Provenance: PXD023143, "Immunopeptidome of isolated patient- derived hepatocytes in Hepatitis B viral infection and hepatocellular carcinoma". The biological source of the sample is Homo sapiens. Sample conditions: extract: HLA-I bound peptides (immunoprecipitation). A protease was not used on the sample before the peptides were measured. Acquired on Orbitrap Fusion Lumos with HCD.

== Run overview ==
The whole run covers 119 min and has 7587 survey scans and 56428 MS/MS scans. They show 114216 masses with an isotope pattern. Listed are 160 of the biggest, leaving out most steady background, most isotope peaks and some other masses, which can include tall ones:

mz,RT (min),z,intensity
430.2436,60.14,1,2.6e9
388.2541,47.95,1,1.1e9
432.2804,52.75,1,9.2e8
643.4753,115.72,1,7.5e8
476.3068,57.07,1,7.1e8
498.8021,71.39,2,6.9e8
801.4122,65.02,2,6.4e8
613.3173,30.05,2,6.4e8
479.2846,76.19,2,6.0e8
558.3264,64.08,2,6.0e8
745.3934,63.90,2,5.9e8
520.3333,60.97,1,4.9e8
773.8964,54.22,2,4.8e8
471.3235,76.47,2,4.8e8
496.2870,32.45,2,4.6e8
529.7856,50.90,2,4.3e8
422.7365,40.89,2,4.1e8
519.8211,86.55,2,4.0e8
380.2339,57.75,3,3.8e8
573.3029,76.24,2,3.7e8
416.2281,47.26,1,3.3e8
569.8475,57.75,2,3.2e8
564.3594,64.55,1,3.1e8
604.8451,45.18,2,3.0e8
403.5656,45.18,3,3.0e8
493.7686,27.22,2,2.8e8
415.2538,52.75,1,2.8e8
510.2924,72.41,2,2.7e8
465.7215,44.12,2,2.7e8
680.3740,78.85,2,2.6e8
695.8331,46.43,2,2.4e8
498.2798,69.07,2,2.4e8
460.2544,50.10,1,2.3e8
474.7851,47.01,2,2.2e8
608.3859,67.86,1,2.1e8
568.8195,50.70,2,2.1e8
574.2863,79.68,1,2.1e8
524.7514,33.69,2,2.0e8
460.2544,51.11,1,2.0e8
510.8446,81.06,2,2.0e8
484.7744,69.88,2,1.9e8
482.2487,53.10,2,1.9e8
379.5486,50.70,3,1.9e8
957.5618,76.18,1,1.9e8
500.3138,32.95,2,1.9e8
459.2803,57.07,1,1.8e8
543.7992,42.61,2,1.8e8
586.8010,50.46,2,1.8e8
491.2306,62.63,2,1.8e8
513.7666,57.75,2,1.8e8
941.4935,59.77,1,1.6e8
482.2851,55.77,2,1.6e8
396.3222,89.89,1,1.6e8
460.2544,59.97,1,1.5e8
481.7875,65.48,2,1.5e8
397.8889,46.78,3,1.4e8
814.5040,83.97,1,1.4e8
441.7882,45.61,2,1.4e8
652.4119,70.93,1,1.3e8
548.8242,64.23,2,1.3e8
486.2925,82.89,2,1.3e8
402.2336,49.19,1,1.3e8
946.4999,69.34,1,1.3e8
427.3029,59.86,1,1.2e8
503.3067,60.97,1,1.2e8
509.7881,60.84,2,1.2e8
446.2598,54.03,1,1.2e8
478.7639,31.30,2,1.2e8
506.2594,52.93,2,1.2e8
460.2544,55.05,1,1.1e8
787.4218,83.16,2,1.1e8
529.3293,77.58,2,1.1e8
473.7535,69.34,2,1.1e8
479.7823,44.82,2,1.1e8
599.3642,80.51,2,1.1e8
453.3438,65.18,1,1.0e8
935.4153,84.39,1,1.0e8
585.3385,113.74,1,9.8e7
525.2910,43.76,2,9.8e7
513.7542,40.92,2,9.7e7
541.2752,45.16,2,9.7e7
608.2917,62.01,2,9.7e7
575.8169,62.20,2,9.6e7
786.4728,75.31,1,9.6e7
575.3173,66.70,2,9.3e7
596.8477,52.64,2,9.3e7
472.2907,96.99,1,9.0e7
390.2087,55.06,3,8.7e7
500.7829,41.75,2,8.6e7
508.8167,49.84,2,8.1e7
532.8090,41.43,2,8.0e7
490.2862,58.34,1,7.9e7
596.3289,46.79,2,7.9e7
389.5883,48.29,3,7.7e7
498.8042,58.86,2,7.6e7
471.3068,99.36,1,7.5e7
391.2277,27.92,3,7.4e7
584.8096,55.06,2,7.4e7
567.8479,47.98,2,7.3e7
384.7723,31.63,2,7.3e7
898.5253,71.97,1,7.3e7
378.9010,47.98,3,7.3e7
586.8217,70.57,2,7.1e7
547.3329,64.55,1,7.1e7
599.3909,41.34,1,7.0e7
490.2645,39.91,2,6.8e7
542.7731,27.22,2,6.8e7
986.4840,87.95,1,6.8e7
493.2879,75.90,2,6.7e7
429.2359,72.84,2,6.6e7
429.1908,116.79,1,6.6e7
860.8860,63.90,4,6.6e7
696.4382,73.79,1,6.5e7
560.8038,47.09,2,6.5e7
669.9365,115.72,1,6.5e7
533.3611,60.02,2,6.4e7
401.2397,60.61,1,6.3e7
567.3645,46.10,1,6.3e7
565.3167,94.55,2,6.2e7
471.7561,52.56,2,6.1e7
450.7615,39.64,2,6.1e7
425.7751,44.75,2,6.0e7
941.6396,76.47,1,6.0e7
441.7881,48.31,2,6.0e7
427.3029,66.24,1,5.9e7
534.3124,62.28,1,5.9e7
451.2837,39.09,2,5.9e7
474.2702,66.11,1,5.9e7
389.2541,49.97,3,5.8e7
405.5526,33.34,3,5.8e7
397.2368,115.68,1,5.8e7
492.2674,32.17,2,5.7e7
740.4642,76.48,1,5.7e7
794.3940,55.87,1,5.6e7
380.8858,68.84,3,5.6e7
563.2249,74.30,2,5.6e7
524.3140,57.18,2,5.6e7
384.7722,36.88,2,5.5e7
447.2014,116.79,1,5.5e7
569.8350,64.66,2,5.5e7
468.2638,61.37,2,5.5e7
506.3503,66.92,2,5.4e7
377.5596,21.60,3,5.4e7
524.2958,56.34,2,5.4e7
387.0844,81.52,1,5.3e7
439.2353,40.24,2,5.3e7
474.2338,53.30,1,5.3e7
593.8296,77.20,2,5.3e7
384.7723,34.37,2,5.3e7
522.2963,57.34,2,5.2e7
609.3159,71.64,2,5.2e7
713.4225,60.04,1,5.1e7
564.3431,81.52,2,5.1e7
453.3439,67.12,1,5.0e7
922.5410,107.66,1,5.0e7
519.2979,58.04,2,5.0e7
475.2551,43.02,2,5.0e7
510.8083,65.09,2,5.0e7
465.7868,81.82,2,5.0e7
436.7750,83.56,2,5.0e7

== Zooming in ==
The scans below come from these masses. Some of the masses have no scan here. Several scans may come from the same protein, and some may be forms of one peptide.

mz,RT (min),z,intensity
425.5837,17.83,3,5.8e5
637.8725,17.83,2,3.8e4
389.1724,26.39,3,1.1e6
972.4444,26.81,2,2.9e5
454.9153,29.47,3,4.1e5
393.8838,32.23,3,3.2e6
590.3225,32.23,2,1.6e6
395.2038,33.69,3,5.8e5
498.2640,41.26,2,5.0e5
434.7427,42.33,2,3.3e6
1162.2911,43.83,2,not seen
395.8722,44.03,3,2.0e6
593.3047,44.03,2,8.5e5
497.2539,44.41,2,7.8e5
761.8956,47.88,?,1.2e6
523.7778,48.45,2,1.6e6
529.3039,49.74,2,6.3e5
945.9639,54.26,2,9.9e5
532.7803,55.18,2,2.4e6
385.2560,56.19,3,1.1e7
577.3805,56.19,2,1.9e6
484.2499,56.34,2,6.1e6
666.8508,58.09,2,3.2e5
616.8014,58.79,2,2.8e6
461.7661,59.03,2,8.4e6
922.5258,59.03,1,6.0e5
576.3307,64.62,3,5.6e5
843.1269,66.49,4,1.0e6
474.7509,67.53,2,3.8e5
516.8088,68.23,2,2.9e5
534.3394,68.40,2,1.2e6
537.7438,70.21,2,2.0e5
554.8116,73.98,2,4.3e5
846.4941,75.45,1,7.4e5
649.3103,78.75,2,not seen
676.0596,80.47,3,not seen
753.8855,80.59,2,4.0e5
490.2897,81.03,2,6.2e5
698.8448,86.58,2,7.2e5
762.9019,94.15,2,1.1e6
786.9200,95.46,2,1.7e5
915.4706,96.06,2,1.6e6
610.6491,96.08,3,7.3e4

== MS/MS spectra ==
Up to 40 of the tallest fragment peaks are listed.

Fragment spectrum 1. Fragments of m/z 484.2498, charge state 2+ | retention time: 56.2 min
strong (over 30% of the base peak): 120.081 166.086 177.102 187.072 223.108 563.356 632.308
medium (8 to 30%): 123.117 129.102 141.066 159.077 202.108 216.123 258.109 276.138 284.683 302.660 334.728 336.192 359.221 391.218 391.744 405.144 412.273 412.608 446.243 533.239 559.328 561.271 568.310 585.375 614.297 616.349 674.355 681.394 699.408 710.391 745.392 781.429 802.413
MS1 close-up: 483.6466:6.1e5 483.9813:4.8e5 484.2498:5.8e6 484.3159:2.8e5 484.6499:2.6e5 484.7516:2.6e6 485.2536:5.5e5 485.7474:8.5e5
Matched peaks: y1 +F at 166.086; y2 +G at 223.108; y3 +I at 336.192; y5 +KV at 563.356; y6 +M[Oxidation] at 710.391; y7 +A at 781.429; y7^2 at 391.218; b2 +AD at 187.072; b3 +A at 258.109; b4 +M[Oxidation] at 405.144; b5 +K at 533.239; b6 +V at 632.308; b7 +I at 745.392; b8 +G at 802.413; y7-CH4SO^2 at 359.221; b6-CH4SO at 568.310; b6-H2O at 614.297; b7-CH4SO at 681.394; a2 at 159.077; M[Oxidation]K internal at 276.138; AM[Oxidation]KV internal at 446.243; imm. F at 120.081
Candidates:
#1 ADAM[Oxidation]KVIGF - 99%
Source protein: Unconventional myosin-Id (MYO1D, O94832)

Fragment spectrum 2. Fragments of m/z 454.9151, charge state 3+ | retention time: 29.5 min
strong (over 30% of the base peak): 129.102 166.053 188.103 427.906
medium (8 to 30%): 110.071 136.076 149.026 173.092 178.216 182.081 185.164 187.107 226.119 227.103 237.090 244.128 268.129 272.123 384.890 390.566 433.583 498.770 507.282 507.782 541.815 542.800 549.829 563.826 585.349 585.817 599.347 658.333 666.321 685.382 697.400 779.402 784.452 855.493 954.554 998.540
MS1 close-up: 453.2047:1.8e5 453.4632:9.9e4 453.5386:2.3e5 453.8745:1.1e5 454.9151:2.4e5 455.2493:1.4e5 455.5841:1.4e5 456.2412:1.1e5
Matched peaks: y1 +M[Oxidation] at 166.053; y2 +A at 237.090; b2 +KD at 244.128; b9^2 at 507.282; b10^2 +I at 563.826; b11^2 +A at 599.347; y2-CH4SO at 173.092; b2-H2O at 226.119; b2-NH3 at 227.103; b9-NH3^2 at 498.770; p-CH4SO^3 at 433.583; DVG internal at 272.123; b9^2 iso1 at 507.782
Candidates:
#1 KDVGLKKEDIAM[Oxidation] - 90%
Source protein: Acetyl-CoA acetyltransferase, mitochondrial (ACAT1, P24752)

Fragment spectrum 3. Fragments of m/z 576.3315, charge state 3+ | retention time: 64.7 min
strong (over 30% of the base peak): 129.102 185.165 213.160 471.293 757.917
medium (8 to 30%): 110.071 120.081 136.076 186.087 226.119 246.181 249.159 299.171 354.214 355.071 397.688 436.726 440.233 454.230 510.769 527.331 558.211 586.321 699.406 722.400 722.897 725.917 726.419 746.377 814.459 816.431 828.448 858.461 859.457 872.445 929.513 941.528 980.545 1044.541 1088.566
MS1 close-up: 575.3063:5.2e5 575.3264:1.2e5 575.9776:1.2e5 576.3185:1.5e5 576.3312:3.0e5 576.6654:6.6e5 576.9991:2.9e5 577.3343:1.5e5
Matched peaks: y2 +KV at 246.181; y4 +PQ at 471.293; y5 +D at 586.321; y6 +I at 699.406; y7 +E at 828.448; y8 +L at 941.528; y9 +M[Oxidation] at 1088.566; y12^2 +NIK at 722.400; y13^2 +A at 757.917; y14^2 +L at 814.459; b2 +VL at 213.160; y13-CH4SO^2 at 725.917; a2 at 185.165; AN internal at 186.087; PQ internal at 226.119; LAN internal at 299.171; PQK internal at 354.214; IDPQ internal at 454.230; y12^2 iso1 at 722.897; y13-CH4SO^2 iso1 at 726.419
Candidates:
#1 VLANIKM[Oxidation]LEIDPQKV - 99%
Source protein: Acetyl-CoA acetyltransferase, mitochondrial (ACAT1, P24752)

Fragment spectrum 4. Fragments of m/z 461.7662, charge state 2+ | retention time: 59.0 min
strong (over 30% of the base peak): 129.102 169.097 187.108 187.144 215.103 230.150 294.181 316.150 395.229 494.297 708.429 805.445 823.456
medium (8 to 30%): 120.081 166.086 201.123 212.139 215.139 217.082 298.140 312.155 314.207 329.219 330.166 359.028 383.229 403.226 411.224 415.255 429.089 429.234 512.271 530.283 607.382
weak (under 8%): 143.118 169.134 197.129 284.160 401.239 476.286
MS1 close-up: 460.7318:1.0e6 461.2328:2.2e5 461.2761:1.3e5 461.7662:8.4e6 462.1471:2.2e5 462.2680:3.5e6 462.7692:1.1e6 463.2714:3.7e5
Matched peaks: y1 +F at 166.086; y2 +K at 294.181; y3 +T at 395.229; y4 +V at 494.297; y5 +L at 607.382; y6 +T at 708.429; y7 +D at 823.456; b2 +VD at 215.103; b3 +T at 316.150; b4 +L at 429.234; y4-H2O at 476.286; y7-H2O at 805.445; y7-H2O^2 at 403.226; b3-H2O at 298.140; b4-H2O at 411.224; a2 at 187.108; a4 at 401.239; TL-CO internal at 187.144; TL-H2O internal at 197.129; VT internal at 201.123; TK-H2O internal at 212.139; TL internal at 215.139; DT internal at 217.082; TK internal at 230.150; DTL-H2O internal at 312.155; TLV internal at 314.207; VTK internal at 329.219; DTL internal at 330.166; TLVT internal at 415.255; imm. F at 120.081
Candidates:
#1 VDTLVTKF - 99%
Source protein: MMS19 nucleotide excision repair protein homolog (MMS19, Q96T76)

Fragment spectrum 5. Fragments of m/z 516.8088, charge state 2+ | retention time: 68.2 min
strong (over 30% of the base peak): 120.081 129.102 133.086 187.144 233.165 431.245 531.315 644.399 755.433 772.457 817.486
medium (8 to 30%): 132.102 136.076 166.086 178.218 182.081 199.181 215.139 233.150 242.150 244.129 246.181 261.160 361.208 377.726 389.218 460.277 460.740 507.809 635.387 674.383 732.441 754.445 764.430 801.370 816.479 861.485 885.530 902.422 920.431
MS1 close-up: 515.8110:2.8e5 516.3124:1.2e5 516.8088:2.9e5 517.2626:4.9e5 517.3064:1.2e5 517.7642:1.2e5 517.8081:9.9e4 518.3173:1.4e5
Matched peaks: y2 +KV at 246.181; y3 +D at 361.208; y4 +V at 460.277; y5 +A at 531.315; y6 +L at 644.399; y7 +Q at 772.457; b2 +FL at 261.160; b3 +Q at 389.218; y7-H2O at 754.445; y7-NH3 at 755.433; y7-H2O^2 at 377.726; a2 at 233.165; p-H2O^2 at 507.809; LQ internal at 242.150; DK internal at 244.129; imm. F at 120.081
Candidates:
#1 FLQLAVDKV - 99%
Source protein: MMS19 nucleotide excision repair protein homolog (MMS19, Q96T76)

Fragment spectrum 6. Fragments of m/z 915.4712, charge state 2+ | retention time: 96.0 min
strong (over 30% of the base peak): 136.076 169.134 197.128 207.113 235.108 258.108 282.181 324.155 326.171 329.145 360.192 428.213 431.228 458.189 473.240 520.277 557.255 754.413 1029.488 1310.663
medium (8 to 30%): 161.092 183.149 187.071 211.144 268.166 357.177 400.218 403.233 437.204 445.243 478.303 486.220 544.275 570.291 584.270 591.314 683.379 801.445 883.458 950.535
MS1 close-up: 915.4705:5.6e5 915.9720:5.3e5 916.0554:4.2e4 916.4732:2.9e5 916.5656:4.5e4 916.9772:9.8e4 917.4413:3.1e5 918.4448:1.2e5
Matched peaks: y2 +AA at 161.092; y3 +Y at 324.155; y5 +PV at 520.277; y6 +A at 591.314; y8 +PI at 801.445; b2 +AD at 187.071; b3 +A at 258.108; b4 +A at 329.145; b5 +V at 428.213; b6 +E at 557.255; b10 at 1029.488; b13 +PIA at 1310.663; a5 at 400.218; PV-CO internal at 169.134; PI-CO internal at 183.149; PV internal at 197.128; YA-CO internal at 207.113; PI internal at 211.144; YA internal at 235.108; APV internal at 268.166; PIA internal at 282.181; VEP internal at 326.171; DAAV internal at 357.177; PVY internal at 360.192; APVY internal at 431.228; PIDF internal at 473.240; PIAPV internal at 478.303; PIDFP internal at 570.291; PIDFPI internal at 683.379; imm. Y at 136.076
Candidates:
#1 ADAAVEPIDFPIAPVYAA - 99%
Source protein: Acetyl-CoA acetyltransferase, mitochondrial (ACAT1, P24752)

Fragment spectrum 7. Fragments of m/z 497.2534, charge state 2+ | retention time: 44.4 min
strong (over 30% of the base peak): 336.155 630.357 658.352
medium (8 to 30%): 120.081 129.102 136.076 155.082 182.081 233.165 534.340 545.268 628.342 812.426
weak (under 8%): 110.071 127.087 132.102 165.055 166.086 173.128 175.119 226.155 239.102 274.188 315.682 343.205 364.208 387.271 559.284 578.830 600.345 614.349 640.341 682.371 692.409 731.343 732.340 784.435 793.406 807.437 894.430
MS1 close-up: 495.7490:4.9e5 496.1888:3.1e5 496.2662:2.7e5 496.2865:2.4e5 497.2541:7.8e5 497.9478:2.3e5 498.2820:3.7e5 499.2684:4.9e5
Matched peaks: y1 +Y at 182.081; y2 +G at 239.102; y3 +P at 336.155; y8 at 894.430; b3 +VSR at 343.205; b5 +DS at 545.268; b6 +L at 658.352; b8 +PG at 812.426; b6-H2O at 640.341; a6 at 630.357; a8 at 784.435; PG-CO internal at 127.087; PG internal at 155.082; imm. Y at 136.076
Candidates:
#1 VSRDSLPGY - 99%
Source protein: E3 ubiquitin-protein ligase DTX3L (DTX3L, Q8TDB6)

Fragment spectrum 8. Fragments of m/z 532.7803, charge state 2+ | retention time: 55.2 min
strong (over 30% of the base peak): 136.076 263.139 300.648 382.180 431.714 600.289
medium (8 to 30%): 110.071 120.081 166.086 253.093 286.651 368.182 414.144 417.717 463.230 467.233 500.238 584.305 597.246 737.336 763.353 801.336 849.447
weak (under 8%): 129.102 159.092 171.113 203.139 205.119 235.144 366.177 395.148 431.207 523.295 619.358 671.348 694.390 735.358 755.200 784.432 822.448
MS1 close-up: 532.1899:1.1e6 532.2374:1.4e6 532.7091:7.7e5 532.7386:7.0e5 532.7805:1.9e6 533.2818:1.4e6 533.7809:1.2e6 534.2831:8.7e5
Matched peaks: y2 +AL at 203.139; b2 +HD at 253.093; b3 +L at 366.177; b4 +P at 463.230; b5 +H at 600.289; b5^2 at 300.648; b6 +Y at 763.353; b6^2 at 382.180; b7^2 +V at 431.714; b8^2 +A at 467.233; a6 at 735.358; VA internal at 171.113; YV-CO internal at 235.144; YV internal at 263.139; imm. H at 110.071; imm. Y at 136.076
Candidates:
#1 HDLPHYVAL - 99%
Source protein: Bridge-like lipid transfer protein family member 2 (BLTP2, Q14667)

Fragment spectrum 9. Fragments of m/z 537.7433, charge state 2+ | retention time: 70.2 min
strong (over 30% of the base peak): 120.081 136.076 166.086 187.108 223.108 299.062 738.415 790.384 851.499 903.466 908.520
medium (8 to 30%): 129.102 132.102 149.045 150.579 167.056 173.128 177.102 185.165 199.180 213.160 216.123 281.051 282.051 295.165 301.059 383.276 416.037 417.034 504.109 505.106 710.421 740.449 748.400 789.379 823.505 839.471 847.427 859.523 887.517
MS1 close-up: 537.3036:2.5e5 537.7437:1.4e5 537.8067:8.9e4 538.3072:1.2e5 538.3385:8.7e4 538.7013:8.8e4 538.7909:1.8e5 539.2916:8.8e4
Matched peaks: y1 +L at 132.102; y2 +Y at 295.165; imm. Y at 136.076
Candidates:
#1 YGYPDPSYL - 90%
Source protein: E3 ubiquitin-protein ligase DTX3L (DTX3L, Q8TDB6)

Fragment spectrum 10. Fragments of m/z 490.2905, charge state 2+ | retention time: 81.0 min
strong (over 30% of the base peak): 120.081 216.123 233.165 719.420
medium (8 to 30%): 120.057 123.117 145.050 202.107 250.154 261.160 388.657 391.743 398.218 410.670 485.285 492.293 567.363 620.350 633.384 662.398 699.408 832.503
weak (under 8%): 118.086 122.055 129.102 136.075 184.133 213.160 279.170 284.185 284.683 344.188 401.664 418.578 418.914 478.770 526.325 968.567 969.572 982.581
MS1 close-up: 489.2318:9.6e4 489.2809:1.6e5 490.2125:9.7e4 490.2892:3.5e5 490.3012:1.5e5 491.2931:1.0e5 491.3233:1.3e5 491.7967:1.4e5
Matched peaks: y1 +V at 118.086; y4 +AFR at 492.293; y6 +GL at 662.398; y7 +G at 719.420; y8 +L at 832.503; b2 +FL at 261.160; a2 at 233.165; imm. F at 120.081
Candidates:
#1 FLGGLAFRV - 99%
Source protein: Phenylalanine-4-hydroxylase (PAH, P00439)

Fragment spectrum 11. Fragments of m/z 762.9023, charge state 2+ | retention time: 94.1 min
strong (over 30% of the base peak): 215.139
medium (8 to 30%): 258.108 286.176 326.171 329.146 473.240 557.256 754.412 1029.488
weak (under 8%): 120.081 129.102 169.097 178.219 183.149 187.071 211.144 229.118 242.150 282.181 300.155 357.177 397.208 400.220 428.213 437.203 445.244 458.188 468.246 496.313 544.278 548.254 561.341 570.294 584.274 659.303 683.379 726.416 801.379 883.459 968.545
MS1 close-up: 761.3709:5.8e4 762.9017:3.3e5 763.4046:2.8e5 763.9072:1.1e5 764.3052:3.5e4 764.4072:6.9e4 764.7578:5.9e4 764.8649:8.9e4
Relative to scan 6, the neutral mass is about 305.14 Da lighter. The peaks in common include scan 6's b2, b3, b4, b5, b6 and b10. Moved by the same mass: scan 6's y5 to 215.139 (y2 here), y6 to 286.176 (y3 here), y8 to 496.313 (y5 here).
Matched peaks: y2 +PV at 215.139; y3 +A at 286.176; y5 +PI at 496.313; y9 at 968.545; b2 +AD at 187.071; b3 +A at 258.108; b4 +A at 329.146; b5 +V at 428.213; b6 +E at 557.256; b10 at 1029.488; a5 at 400.220; AP internal at 169.097; PI-CO internal at 183.149; PI internal at 211.144; VE internal at 229.118; AAV internal at 242.150; PIA internal at 282.181; AVE internal at 300.155; VEP internal at 326.171; DAAV internal at 357.177; AVEP internal at 397.208; PIDF internal at 473.240; PIDFP internal at 570.294; PIDFPI internal at 683.379; imm. F at 120.081
Candidates:
#1 ADAAVEPIDFPIAPV - 99%
Source protein: Acetyl-CoA acetyltransferase, mitochondrial (ACAT1, P24752)

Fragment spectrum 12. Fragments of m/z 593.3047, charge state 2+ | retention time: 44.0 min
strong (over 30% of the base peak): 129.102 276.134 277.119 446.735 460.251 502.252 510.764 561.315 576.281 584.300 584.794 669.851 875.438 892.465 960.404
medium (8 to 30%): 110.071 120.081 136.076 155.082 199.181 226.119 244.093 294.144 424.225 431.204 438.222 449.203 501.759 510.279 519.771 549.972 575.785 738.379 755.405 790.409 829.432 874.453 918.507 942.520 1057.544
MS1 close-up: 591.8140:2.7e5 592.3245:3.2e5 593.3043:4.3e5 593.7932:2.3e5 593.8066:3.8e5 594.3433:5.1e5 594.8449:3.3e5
Matched peaks: y2 +QF at 294.144; y3 +H at 431.204; y6 +ERI at 829.432; y7 +I at 942.520; y8 +D at 1057.544; b2 +QD at 244.093; b6 at 755.405; b7 +H at 892.465; b7^2 at 446.735; b8^2 +Q at 510.764; y2-H2O at 276.134; y2-NH3 at 277.119; b6-NH3 at 738.379; b7-H2O at 874.453; b7-NH3 at 875.438; b7-NH3^2 at 438.222; b8-H2O^2 at 501.759; b8-NH3^2 at 502.252; p-H2O^2 at 584.300; p-NH3^2 at 584.794; imm. H at 110.071; imm. F at 120.081
Candidates:
#1 QDIERIHQF - 99%
Source protein: E3 ubiquitin-protein ligase DTX3L (DTX3L, Q8TDB6)

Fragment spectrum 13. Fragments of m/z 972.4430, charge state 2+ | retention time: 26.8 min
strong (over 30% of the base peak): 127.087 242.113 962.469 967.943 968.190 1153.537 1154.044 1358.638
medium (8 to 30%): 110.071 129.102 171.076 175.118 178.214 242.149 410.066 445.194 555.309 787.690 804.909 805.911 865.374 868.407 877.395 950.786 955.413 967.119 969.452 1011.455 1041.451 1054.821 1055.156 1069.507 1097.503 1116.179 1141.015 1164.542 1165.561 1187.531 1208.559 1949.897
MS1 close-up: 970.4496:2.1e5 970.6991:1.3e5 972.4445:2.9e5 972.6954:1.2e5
Matched peaks: none made
Candidates: no reliable match

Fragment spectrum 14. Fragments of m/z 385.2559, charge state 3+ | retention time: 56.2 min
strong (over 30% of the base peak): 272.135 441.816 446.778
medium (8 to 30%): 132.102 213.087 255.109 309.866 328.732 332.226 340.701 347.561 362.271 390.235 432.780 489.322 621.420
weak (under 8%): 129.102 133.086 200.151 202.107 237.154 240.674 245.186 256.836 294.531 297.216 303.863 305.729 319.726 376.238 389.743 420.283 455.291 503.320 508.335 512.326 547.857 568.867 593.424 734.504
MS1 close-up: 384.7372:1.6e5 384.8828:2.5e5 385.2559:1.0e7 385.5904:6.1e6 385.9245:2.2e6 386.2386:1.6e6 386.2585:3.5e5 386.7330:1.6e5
Matched peaks: y1 +L at 132.102; y2 +I at 245.186; y7^2 at 441.816; b2 +RD at 272.135; b7^2 at 455.291; b2-NH3 at 255.109; b5-NH3^2 at 340.701; b6-H2O^2 at 389.743; b6-NH3^2 at 390.235; b7-NH3^2 at 446.778; b8-NH3^2 at 503.320
Candidates:
#1 RDLRRVLIL - 90%
Source protein: Carboxy-terminal domain RNA polymerase II polypeptide A small phosphatase 1 (CTDSP1, Q9GZU7)

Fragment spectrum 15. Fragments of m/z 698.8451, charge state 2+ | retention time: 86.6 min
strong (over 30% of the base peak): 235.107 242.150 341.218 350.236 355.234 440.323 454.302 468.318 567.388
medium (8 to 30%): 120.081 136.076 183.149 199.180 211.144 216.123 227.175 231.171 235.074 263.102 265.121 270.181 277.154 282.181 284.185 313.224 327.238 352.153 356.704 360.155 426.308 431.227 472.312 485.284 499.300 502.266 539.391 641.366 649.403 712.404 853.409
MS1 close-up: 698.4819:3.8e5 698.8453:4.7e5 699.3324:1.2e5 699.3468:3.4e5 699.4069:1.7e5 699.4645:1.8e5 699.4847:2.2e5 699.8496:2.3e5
Matched peaks: y2 +M[Oxidation]V at 265.121; y3 +S at 352.153; y8 at 853.409; b2 +DF at 263.102; b3 +P at 360.155; a2 at 235.107; imm. F at 120.081; imm. Y at 136.076
Candidates:
#1 DFPIAPVYAASM[Oxidation]V - 90%
Source protein: Acetyl-CoA acetyltransferase, mitochondrial (ACAT1, P24752)

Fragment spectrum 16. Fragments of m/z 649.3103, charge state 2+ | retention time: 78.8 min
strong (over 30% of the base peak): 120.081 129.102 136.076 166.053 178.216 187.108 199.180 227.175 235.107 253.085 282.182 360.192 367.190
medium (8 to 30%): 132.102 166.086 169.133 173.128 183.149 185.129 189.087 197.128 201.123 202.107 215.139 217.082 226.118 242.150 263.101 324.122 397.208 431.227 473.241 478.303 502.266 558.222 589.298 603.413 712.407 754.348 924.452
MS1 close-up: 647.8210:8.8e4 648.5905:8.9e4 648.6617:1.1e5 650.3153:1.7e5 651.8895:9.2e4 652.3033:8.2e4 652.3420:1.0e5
Compared with scan 15, this peptide measures about 99.07 Da lighter. The peaks in common include that scan's b2. Shifted by that mass: scan 15's y2 to 166.053 (y1 here), y3 to 253.085 (y2 here), y8 to 754.348 (y7 here).
Matched peaks: y1 +M[Oxidation] at 166.053; y2 +S at 253.085; y3 +A at 324.122; y5 +YA at 558.222; y7 +PV at 754.348; b2 +DF at 263.101; b4 +PI at 473.241; y2-CH4SO at 189.087; a2 at 235.107; PIA internal at 282.182; PVY internal at 360.192; APVY internal at 431.227; PIAPV internal at 478.303; PVYAA internal at 502.266; PVYAAS internal at 589.298; imm. F at 120.081; imm. Y at 136.076
Candidates:
#1 DFPIAPVYAASM[Oxidation] - 99%
Source protein: Acetyl-CoA acetyltransferase, mitochondrial (ACAT1, P24752)

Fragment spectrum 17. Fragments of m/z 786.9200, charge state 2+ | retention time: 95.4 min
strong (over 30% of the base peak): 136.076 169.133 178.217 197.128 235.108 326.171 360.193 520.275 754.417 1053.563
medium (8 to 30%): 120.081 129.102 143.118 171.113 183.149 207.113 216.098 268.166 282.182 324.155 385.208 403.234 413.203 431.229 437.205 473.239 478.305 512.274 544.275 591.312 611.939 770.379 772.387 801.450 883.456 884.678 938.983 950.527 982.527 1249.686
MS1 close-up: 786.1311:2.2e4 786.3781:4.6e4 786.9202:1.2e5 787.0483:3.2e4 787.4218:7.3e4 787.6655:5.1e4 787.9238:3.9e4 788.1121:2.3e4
Relative to scan 6, this peptide measures about 257.10 Da lighter. The peaks in common include that scan's y3, y5, y6 and y8. Moved by the same mass: scan 6's b5 to 171.113 (b2 here), b10 to 772.387 (b7 here), b13 to 1053.563 (b10 here).
Matched peaks: y3 +YAA at 324.155; y5 +PV at 520.275; y6 +A at 591.312; y8 +PI at 801.450; b2 +AV at 171.113; b7 at 772.387; b9 +PI at 982.527; b10 +A at 1053.563; b12 +PV at 1249.686; a2 at 143.118; APV internal at 268.166; PIA internal at 282.182; VEP internal at 326.171; PVY internal at 360.193; APVY internal at 431.229; PIDF internal at 473.239; PIAPV internal at 478.305; imm. F at 120.081; imm. Y at 136.076
Candidates:
#1 AVEPIDFPIAPVYAA - 90%
Source protein: Acetyl-CoA acetyltransferase, mitochondrial (ACAT1, P24752)

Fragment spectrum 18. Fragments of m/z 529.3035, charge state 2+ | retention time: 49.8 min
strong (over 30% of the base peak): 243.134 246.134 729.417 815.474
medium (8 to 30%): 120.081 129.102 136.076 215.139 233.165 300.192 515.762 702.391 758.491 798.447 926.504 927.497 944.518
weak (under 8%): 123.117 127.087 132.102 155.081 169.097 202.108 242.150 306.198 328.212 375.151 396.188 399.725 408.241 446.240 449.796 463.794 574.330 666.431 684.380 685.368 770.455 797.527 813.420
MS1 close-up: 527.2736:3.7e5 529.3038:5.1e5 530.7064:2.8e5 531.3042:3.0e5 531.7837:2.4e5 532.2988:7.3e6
Matched peaks: y1 +L at 132.102; y5 at 574.330; y6 +Q at 702.391; y7 +L at 815.474; y7^2 at 408.241; y8 +E at 944.518; b2 +LE at 243.134; b7 at 798.447; b7^2 at 399.725; b8 +Q at 926.504; y2-H2O at 242.150; y6-H2O at 684.380; y6-NH3 at 685.368; y8-NH3 at 927.497; a2 at 215.139; a7 at 770.455
Candidates:
#1 LELQRSAQL - 99%
Source protein: Trinucleotide repeat-containing gene 18 protein (TNRC18, O15417)

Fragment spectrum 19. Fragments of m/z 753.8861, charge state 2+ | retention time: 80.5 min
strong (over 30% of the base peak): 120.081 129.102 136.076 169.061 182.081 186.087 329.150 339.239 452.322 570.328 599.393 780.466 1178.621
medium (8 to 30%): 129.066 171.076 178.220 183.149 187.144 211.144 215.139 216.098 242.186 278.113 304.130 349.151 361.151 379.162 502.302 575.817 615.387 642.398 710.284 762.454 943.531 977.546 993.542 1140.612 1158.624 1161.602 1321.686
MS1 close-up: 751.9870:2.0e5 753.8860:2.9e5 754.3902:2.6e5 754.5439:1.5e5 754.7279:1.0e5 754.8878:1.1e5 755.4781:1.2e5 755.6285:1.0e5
Matched peaks: y1 +Y at 182.081; y2 +F at 329.150; y4 +KL at 570.328; y6 +PI at 780.466; y7 +Y at 943.531; y9 +NT at 1158.624; y10 +Y at 1321.686; b2 +GQ at 186.087; b3 +Y at 349.151; b10 at 1178.621; y9-H2O at 1140.612; b2-NH3 at 169.061; b6-NH3 at 710.284; b10-NH3 at 1161.602; PI-CO internal at 183.149; PI internal at 211.144; NT internal at 216.098; IK internal at 242.186; YN internal at 278.113; PIK internal at 339.239; YNT-H2O internal at 361.151; YNT internal at 379.162; PIKL internal at 452.322; YPIK internal at 502.302; PIKLF internal at 599.393; imm. F at 120.081; imm. Y at 136.076
Candidates:
#1 GQYNTYPIKLFY - 99%
Source protein: Protein transport protein Sec61 subunit alpha isoform 1 (SEC61A1, P61619)

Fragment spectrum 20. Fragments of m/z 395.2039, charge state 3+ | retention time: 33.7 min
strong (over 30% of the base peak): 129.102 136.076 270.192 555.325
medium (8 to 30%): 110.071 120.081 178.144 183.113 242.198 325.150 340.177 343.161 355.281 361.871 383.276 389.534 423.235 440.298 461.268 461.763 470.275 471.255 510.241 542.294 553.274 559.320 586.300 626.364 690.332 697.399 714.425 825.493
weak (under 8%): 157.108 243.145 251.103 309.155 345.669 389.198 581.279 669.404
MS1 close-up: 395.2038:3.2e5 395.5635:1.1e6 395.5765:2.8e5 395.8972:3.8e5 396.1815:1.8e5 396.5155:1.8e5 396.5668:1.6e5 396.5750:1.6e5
Matched peaks: y3 +TRF at 423.235; y4 +Y at 586.300; b4-NH3 at 510.241; b5-NH3 at 581.279; p-H2O^3 at 389.198; p-NH3^3 at 389.534; imm. F at 120.081; imm. Y at 136.076
Candidates:
#1 QQRNAYTRF - 90%
Source protein: Integrator complex subunit 7 (INTS7, Q9NVH2)
Likely also present: RLIGDAAKNQV, charge 3, m/z 395.56; its peaks: b2 at 270.192; b3 at 383.276; b4 at 440.298; b5 at 555.325; y5 at 559.320; b6 at 626.364; b7 at 697.399; b8 at 825.493

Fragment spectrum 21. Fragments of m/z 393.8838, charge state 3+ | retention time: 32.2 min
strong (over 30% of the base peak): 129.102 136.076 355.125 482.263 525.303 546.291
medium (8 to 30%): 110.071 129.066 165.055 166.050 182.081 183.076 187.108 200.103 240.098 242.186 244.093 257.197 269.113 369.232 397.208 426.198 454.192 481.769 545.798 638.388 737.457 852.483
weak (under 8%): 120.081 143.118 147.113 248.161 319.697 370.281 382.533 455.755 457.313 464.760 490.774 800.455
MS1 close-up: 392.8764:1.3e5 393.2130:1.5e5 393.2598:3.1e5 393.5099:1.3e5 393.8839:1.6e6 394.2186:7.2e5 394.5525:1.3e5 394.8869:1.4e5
Matched peaks: y1 +Y at 182.081; y2 +S at 269.113; y3 +K at 397.208; y4 +K at 525.303; y5 +L at 638.388; y5^2 at 319.697; y6 +V at 737.457; y6^2 at 369.232; y7 +D at 852.483; y8^2 +Q at 490.774; b2 +AQ at 200.103; y8-H2O^2 at 481.769; y8-NH3^2 at 482.263; y9-H2O^2 at 545.798; y9-NH3^2 at 546.291; b2-NH3 at 183.076; LK internal at 242.186; QD internal at 244.093; KK internal at 257.197; LKK internal at 370.281; LKKS internal at 457.313; imm. Y at 136.076
Candidates:
#1 AQQDVLKKSY - 99%
Source protein: 2',3'-cyclic-nucleotide 3'-phosphodiesterase (CNP, P09543)

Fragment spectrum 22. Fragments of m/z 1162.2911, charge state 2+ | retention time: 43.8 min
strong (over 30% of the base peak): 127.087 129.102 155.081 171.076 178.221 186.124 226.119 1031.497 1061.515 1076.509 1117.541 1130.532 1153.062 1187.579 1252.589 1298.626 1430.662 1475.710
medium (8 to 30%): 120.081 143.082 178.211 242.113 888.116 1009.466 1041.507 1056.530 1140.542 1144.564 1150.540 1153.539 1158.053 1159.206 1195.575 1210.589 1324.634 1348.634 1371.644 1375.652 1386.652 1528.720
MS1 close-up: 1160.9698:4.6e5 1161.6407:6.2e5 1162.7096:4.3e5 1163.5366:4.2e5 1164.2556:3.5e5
Matched peaks: none made
Candidates: not identified

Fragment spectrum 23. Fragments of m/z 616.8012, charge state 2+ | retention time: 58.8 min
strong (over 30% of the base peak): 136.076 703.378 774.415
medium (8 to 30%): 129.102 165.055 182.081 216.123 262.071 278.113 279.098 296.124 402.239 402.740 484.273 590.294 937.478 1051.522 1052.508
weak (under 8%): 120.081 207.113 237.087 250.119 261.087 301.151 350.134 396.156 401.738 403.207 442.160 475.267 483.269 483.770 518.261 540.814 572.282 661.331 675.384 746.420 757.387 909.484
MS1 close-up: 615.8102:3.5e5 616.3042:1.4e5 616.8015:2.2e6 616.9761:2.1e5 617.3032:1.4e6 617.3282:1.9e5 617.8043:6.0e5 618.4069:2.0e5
Matched peaks: y1 +Y at 182.081; y2 +N at 296.124; b4 at 475.267; b5 +D at 590.294; b6 +I at 703.378; b7 +A at 774.415; b8 +Y at 937.478; b9 +N at 1051.522; y2-H2O at 278.113; y2-NH3 at 279.098; y3-NH3 at 442.160; b5-H2O at 572.282; b7-NH3 at 757.387; a6 at 675.384; a7 at 746.420; a8 at 909.484; imm. F at 120.081; imm. Y at 136.076
Candidates:
#1 KQFADIAYNY - 99%
Source protein: Phenylalanine-4-hydroxylase (PAH, P00439)

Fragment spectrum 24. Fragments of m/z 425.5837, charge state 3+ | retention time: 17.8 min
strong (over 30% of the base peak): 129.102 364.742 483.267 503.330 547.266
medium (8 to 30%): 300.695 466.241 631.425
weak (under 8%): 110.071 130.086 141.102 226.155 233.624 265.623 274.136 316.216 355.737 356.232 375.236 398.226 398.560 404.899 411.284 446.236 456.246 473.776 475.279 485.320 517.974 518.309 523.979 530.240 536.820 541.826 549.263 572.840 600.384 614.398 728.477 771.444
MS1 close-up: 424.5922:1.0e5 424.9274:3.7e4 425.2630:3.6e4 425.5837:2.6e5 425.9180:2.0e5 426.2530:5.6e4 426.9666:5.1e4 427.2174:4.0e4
Matched peaks: y4 at 503.330; y5 +K at 631.425; y5^2 at 316.216; y6 +P at 728.477; y6^2 at 364.742; b4 at 547.266; b4^2 at 274.136; y1-H2O at 129.102; y1-NH3 at 130.086; y4-H2O at 485.320; y5-NH3 at 614.398; y6-H2O^2 at 355.737; y6-NH3^2 at 356.232; b4-CH4SO at 483.267; b4-NH3 at 530.240; b4-NH3^2 at 265.623; PK internal at 226.155
Candidates:
#1 KM[Oxidation]RDPKSRLK - 90%
Source protein: Lysyl oxidase homolog 4 (LOXL4, Q96JB6)

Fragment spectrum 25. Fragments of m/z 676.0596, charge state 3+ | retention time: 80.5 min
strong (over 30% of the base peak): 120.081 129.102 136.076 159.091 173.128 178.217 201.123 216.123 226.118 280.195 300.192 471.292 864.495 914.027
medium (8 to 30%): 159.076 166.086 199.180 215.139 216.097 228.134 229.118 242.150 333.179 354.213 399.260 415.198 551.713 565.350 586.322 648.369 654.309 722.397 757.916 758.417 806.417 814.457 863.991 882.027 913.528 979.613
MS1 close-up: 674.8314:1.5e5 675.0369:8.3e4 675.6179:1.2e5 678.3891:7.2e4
Compared with scan 3, the neutral mass is about 299.18 Da heavier. The peaks in common include scan 3's y4, y5, y12^2, y13^2 and y14^2.
Matched peaks: y4 at 471.292; y5 +D at 586.322; y12^2 at 722.397; y13^2 +A at 757.916; y14^2 +L at 814.457; y15^2 +V at 863.991; y16^2 +V at 913.528; b2 +SL at 201.123; b3 +V at 300.192; b4 +V at 399.260; a2 at 173.128; PQK internal at 354.213; y13^2 iso1 at 758.417; y16^2 iso1 at 914.027
Candidates:
#1 SLVVLANIKM[Oxidation]LEIDPQKV - 90%
Source protein: Acetyl-CoA acetyltransferase, mitochondrial (ACAT1, P24752)

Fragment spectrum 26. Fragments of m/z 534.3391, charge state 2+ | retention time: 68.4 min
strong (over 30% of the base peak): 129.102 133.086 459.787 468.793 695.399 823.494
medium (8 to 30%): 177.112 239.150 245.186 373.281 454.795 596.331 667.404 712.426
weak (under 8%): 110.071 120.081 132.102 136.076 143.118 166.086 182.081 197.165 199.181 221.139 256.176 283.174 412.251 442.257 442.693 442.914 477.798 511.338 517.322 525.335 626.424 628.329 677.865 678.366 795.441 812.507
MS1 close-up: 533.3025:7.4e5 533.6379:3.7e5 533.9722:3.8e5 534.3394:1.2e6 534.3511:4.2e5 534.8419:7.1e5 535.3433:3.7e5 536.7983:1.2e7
Matched peaks: y1 +L at 132.102; y2 +L at 245.186; y3 +K at 373.281; y6 +PGV at 626.424; y7 +W at 812.507; b2 +VR at 256.176; b3 +W at 442.257; b5 +PG at 596.331; b6 +V at 695.399; b7 +K at 823.494; b7^2 at 412.251; b8^2 +L at 468.793; b2-NH3 at 239.150; b8-H2O^2 at 459.787; a6 at 667.404; p-H2O^2 at 525.335
Candidates:
#1 VRWPGVKLL - 99%
Source protein: General vesicular transport factor p115 (USO1, O60763)

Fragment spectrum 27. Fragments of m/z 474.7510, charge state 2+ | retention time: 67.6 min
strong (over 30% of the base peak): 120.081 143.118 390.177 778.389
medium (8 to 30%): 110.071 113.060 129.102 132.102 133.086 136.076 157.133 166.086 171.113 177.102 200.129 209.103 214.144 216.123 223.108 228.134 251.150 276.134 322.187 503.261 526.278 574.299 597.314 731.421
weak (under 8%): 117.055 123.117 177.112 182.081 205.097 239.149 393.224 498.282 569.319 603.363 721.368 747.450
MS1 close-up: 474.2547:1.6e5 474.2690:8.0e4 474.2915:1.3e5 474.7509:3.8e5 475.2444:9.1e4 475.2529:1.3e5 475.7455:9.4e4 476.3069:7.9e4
Matched peaks: y1 +Y at 182.081; y3 +HA at 390.177; y4 +I at 503.261; y5 +A at 574.299; y6 +F at 721.368; y7 +G at 778.389; b2 +GL at 171.113; b3 +G at 228.134; a2 at 143.118; GF-CO internal at 177.102; GF internal at 205.097; HA internal at 209.103; IH internal at 251.150; GFA internal at 276.134; AIH internal at 322.187; AIHA internal at 393.224; imm. H at 110.071; imm. F at 120.081; imm. Y at 136.076
Candidates:
#1 GLGFAIHAY - 99%
Source protein: Lysyl oxidase homolog 4 (LOXL4, Q96JB6)

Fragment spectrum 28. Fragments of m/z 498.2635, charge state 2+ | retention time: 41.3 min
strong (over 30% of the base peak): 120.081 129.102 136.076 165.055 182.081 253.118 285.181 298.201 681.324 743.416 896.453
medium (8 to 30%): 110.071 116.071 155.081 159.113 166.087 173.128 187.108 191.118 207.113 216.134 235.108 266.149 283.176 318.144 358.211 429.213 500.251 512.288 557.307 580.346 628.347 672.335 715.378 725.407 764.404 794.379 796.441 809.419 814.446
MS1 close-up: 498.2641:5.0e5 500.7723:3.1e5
Matched peaks: y1 +Y at 182.081; y2 +A at 253.118; y6 at 681.324; y7 +K at 809.419; y8 +S at 896.453; b2 +VS at 187.108; b6 at 580.346; b8 +YA at 814.446; y2-H2O at 235.108; b8-H2O at 796.441; a2 at 159.113; SK internal at 216.134; PPA internal at 266.149; PPAY internal at 429.213; PPAYA internal at 500.251; imm. Y at 136.076
Candidates:
#1 VSKPPAYAY - 99%
Source protein: Trinucleotide repeat-containing gene 18 protein (TNRC18, O15417)

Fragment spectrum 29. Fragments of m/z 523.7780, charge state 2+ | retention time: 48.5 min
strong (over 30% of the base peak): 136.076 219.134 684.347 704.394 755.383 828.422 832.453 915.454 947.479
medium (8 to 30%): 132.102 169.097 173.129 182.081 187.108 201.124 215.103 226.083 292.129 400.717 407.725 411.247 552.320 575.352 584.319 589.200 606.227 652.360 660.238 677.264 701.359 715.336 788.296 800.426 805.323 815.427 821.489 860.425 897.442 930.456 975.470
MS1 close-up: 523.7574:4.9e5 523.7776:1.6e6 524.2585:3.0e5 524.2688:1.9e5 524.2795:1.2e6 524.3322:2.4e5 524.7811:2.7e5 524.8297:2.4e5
Matched peaks: y1 +L at 132.102; y2 +S at 219.134; y5 +RSL at 575.352; y6 +E at 704.394; y7 +Q at 832.453; y8 +D at 947.479; b2 +VD at 215.103; b6 at 715.336; b7 +L at 828.422; b8 +S at 915.454; y2-H2O at 201.124; y7-NH3 at 815.427; y7-H2O^2 at 407.725; y8-NH3 at 930.456; b8-H2O at 897.442; a2 at 187.108; a7 at 800.426
Candidates:
#1 VDQERSLSL - 99%
Source protein: Trinucleotide repeat-containing gene 18 protein (TNRC18, O15417)

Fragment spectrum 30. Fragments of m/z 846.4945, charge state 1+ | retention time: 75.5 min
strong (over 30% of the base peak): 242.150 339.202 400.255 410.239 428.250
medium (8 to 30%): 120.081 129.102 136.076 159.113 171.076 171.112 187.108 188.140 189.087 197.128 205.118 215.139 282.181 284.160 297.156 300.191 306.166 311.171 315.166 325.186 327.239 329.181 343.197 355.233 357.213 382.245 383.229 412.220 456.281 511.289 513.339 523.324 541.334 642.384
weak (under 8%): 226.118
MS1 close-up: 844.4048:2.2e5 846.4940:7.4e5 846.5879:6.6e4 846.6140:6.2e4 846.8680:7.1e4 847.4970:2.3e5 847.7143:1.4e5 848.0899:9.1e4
Matched peaks: y2 +SV at 205.118; y3 +T at 306.166; b2 +SV at 187.108; b3 +L at 300.191; b4 +G at 357.213; b5 +A at 428.250; b6 +I at 541.334; b7 +T at 642.384; b4-H2O at 339.202; b5-H2O at 410.239; b6-H2O at 523.324; a2 at 159.113; a5 at 400.255; a6 at 513.339; TS-H2O internal at 171.076; LG internal at 171.112; TS internal at 189.087; IT-H2O internal at 197.128; IT internal at 215.139; LGA internal at 242.150; GAIT internal at 343.197; LGAI internal at 355.233
Candidates:
#1 SVLGAITSV - 99%
Source protein: Eukaryotic peptide chain release factor subunit 1 (ETF1, P62495)

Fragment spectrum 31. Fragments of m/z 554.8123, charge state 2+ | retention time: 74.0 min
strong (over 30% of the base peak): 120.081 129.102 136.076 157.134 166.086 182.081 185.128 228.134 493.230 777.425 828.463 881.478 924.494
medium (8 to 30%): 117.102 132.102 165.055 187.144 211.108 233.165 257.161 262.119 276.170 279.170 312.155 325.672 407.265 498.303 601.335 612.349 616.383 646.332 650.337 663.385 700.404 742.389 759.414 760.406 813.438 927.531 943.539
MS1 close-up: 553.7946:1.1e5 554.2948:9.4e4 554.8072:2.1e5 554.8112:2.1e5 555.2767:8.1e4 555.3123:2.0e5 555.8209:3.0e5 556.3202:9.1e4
Matched peaks: y1 +F at 166.086; y2 +L at 279.170; y3 +K at 407.265; y6 +GAQ at 663.385; y7 +N at 777.425; y8 +F at 924.494; b2 +AL at 185.128; b9 at 943.539; y7-NH3 at 760.406; a2 at 157.134; QK internal at 257.161; FN internal at 262.119; imm. F at 120.081
Candidates:
#1 ALFNGAQKLF - 99%
Source protein: Protein transport protein Sec61 subunit alpha isoform 1 (SEC61A1, P61619) (or a close relative)
Likely also present: VQFKLPDVY, charge 2, m/z 554.81; its peaks: y1 at 182.081; b2 at 228.134; y4 at 493.230; b5 at 616.383; b7 at 828.463; y7 at 881.478; b8 at 927.531

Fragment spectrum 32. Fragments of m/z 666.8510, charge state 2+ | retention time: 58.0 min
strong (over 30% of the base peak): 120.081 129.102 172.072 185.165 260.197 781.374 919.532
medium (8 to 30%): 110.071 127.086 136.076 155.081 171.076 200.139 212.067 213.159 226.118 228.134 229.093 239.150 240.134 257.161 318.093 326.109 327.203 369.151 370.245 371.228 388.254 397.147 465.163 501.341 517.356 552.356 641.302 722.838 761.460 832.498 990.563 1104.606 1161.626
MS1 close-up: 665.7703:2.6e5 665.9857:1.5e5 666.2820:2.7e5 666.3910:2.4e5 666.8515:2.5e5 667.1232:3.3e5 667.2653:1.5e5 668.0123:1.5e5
Matched peaks: y2 +KL at 260.197; y3 +Q at 388.254; y4 +I at 501.341; y6 +M[Oxidation]L at 761.460; y7 +A at 832.498; y8 +S at 919.532; y9 +A at 990.563; y11 +GG at 1104.606; y12 +G at 1161.626; b2 +NG at 172.072; b3 +G at 229.093; y3-H2O at 370.245; y3-NH3 at 371.228; b3-NH3 at 212.067; b5-NH3 at 326.109; b6-NH3 at 397.147
Candidates:
#1 NGGGGASAM[Oxidation]LIQKL - 99%
Source protein: Acetyl-CoA acetyltransferase, mitochondrial (ACAT1, P24752)

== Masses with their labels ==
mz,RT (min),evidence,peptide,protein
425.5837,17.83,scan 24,KM[Oxidation]RDPKSRLK,LOXL4
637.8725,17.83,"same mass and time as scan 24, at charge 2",KM[Oxidation]RDPKSRLK,LOXL4
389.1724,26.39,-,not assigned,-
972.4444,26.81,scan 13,not assigned,-
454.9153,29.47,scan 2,KDVGLKKEDIAM[Oxidation],ACAT1
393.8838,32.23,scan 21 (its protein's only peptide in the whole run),AQQDVLKKSY,CNP (rests on one peptide)
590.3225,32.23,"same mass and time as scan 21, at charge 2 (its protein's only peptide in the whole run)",AQQDVLKKSY,CNP (rests on one peptide)
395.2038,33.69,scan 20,QQRNAYTRF,INTS7
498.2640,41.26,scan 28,VSKPPAYAY,TNRC18
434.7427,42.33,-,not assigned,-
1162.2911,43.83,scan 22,not assigned,-
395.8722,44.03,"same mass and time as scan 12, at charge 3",QDIERIHQF,DTX3L
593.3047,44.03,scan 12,QDIERIHQF,DTX3L
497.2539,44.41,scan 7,VSRDSLPGY,DTX3L
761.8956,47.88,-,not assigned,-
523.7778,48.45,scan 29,VDQERSLSL,TNRC18
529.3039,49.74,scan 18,LELQRSAQL,TNRC18
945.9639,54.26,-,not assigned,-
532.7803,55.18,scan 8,HDLPHYVAL,BLTP2
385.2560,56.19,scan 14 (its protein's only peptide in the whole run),RDLRRVLIL,CTDSP1 (rests on one peptide)
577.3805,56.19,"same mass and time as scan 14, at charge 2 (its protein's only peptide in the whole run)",RDLRRVLIL,CTDSP1 (rests on one peptide)
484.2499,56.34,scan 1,ADAM[Oxidation]KVIGF,MYO1D
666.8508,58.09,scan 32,NGGGGASAM[Oxidation]LIQKL,ACAT1
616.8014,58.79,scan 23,KQFADIAYNY,PAH
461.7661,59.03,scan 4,VDTLVTKF,MMS19
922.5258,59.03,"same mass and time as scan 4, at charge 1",VDTLVTKF,MMS19
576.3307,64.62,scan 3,VLANIKM[Oxidation]LEIDPQKV,ACAT1
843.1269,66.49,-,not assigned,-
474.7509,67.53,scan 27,GLGFAIHAY,LOXL4
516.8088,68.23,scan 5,FLQLAVDKV,MMS19
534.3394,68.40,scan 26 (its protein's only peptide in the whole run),VRWPGVKLL,USO1 (rests on one peptide)
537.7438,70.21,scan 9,YGYPDPSYL,DTX3L
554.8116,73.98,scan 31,ALFNGAQKLF,SEC61A1 (or a close relative)
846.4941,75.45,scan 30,SVLGAITSV,ETF1
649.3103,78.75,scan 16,DFPIAPVYAASM[Oxidation],ACAT1
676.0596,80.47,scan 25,SLVVLANIKM[Oxidation]LEIDPQKV,ACAT1
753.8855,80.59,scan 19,GQYNTYPIKLFY,SEC61A1
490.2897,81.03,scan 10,FLGGLAFRV,PAH
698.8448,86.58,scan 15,DFPIAPVYAASM[Oxidation]V,ACAT1
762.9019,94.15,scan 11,ADAAVEPIDFPIAPV,ACAT1
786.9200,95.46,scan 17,AVEPIDFPIAPVYAA,ACAT1
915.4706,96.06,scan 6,ADAAVEPIDFPIAPVYAA,ACAT1
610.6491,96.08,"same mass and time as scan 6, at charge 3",ADAAVEPIDFPIAPVYAA,ACAT1

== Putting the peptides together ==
- Scans 2, 3, 6, 11, 15, 16, 17, 25 and 32: 9 peptides of Acetyl-CoA acetyltransferase, mitochondrial (ACAT1, P24752). These scans cover residues 316-336, 338-349, 357-374 and 414-427 of its 427 residues.
- Scans 4 and 5: 2 peptides of MMS19 nucleotide excision repair protein homolog (MMS19, Q96T76). These scans cover residues 777-785 and 952-959 of its 1030 residues.
- Scans 7, 9 and 12: 3 peptides of E3 ubiquitin-protein ligase DTX3L (DTX3L, Q8TDB6). These scans cover residues 179-187, 619-627 and 719-727 of its 740 residues.
- Scans 10 and 23: 2 peptides of Phenylalanine-4-hydroxylase (PAH, P00439). These scans cover residues 159-168 and 254-262 of its 452 residues.
- Scans 18, 28 and 29: 3 peptides of Trinucleotide repeat-containing gene 18 protein (TNRC18, O15417). These scans cover residues 705-713, 924-932 and 1015-1023 of its 2968 residues.
- Scans 19 and 31: 2 peptides of Protein transport protein Sec61 subunit alpha isoform 1 (SEC61A1, P61619). These scans cover residues 110-119 and 274-285 of its 476 residues. 1 of the peptides could also come from a close relative.
- Scans 24 and 27: 2 peptides of Lysyl oxidase homolog 4 (LOXL4, Q96JB6). These scans cover residues 227-236 and 467-475 of its 756 residues.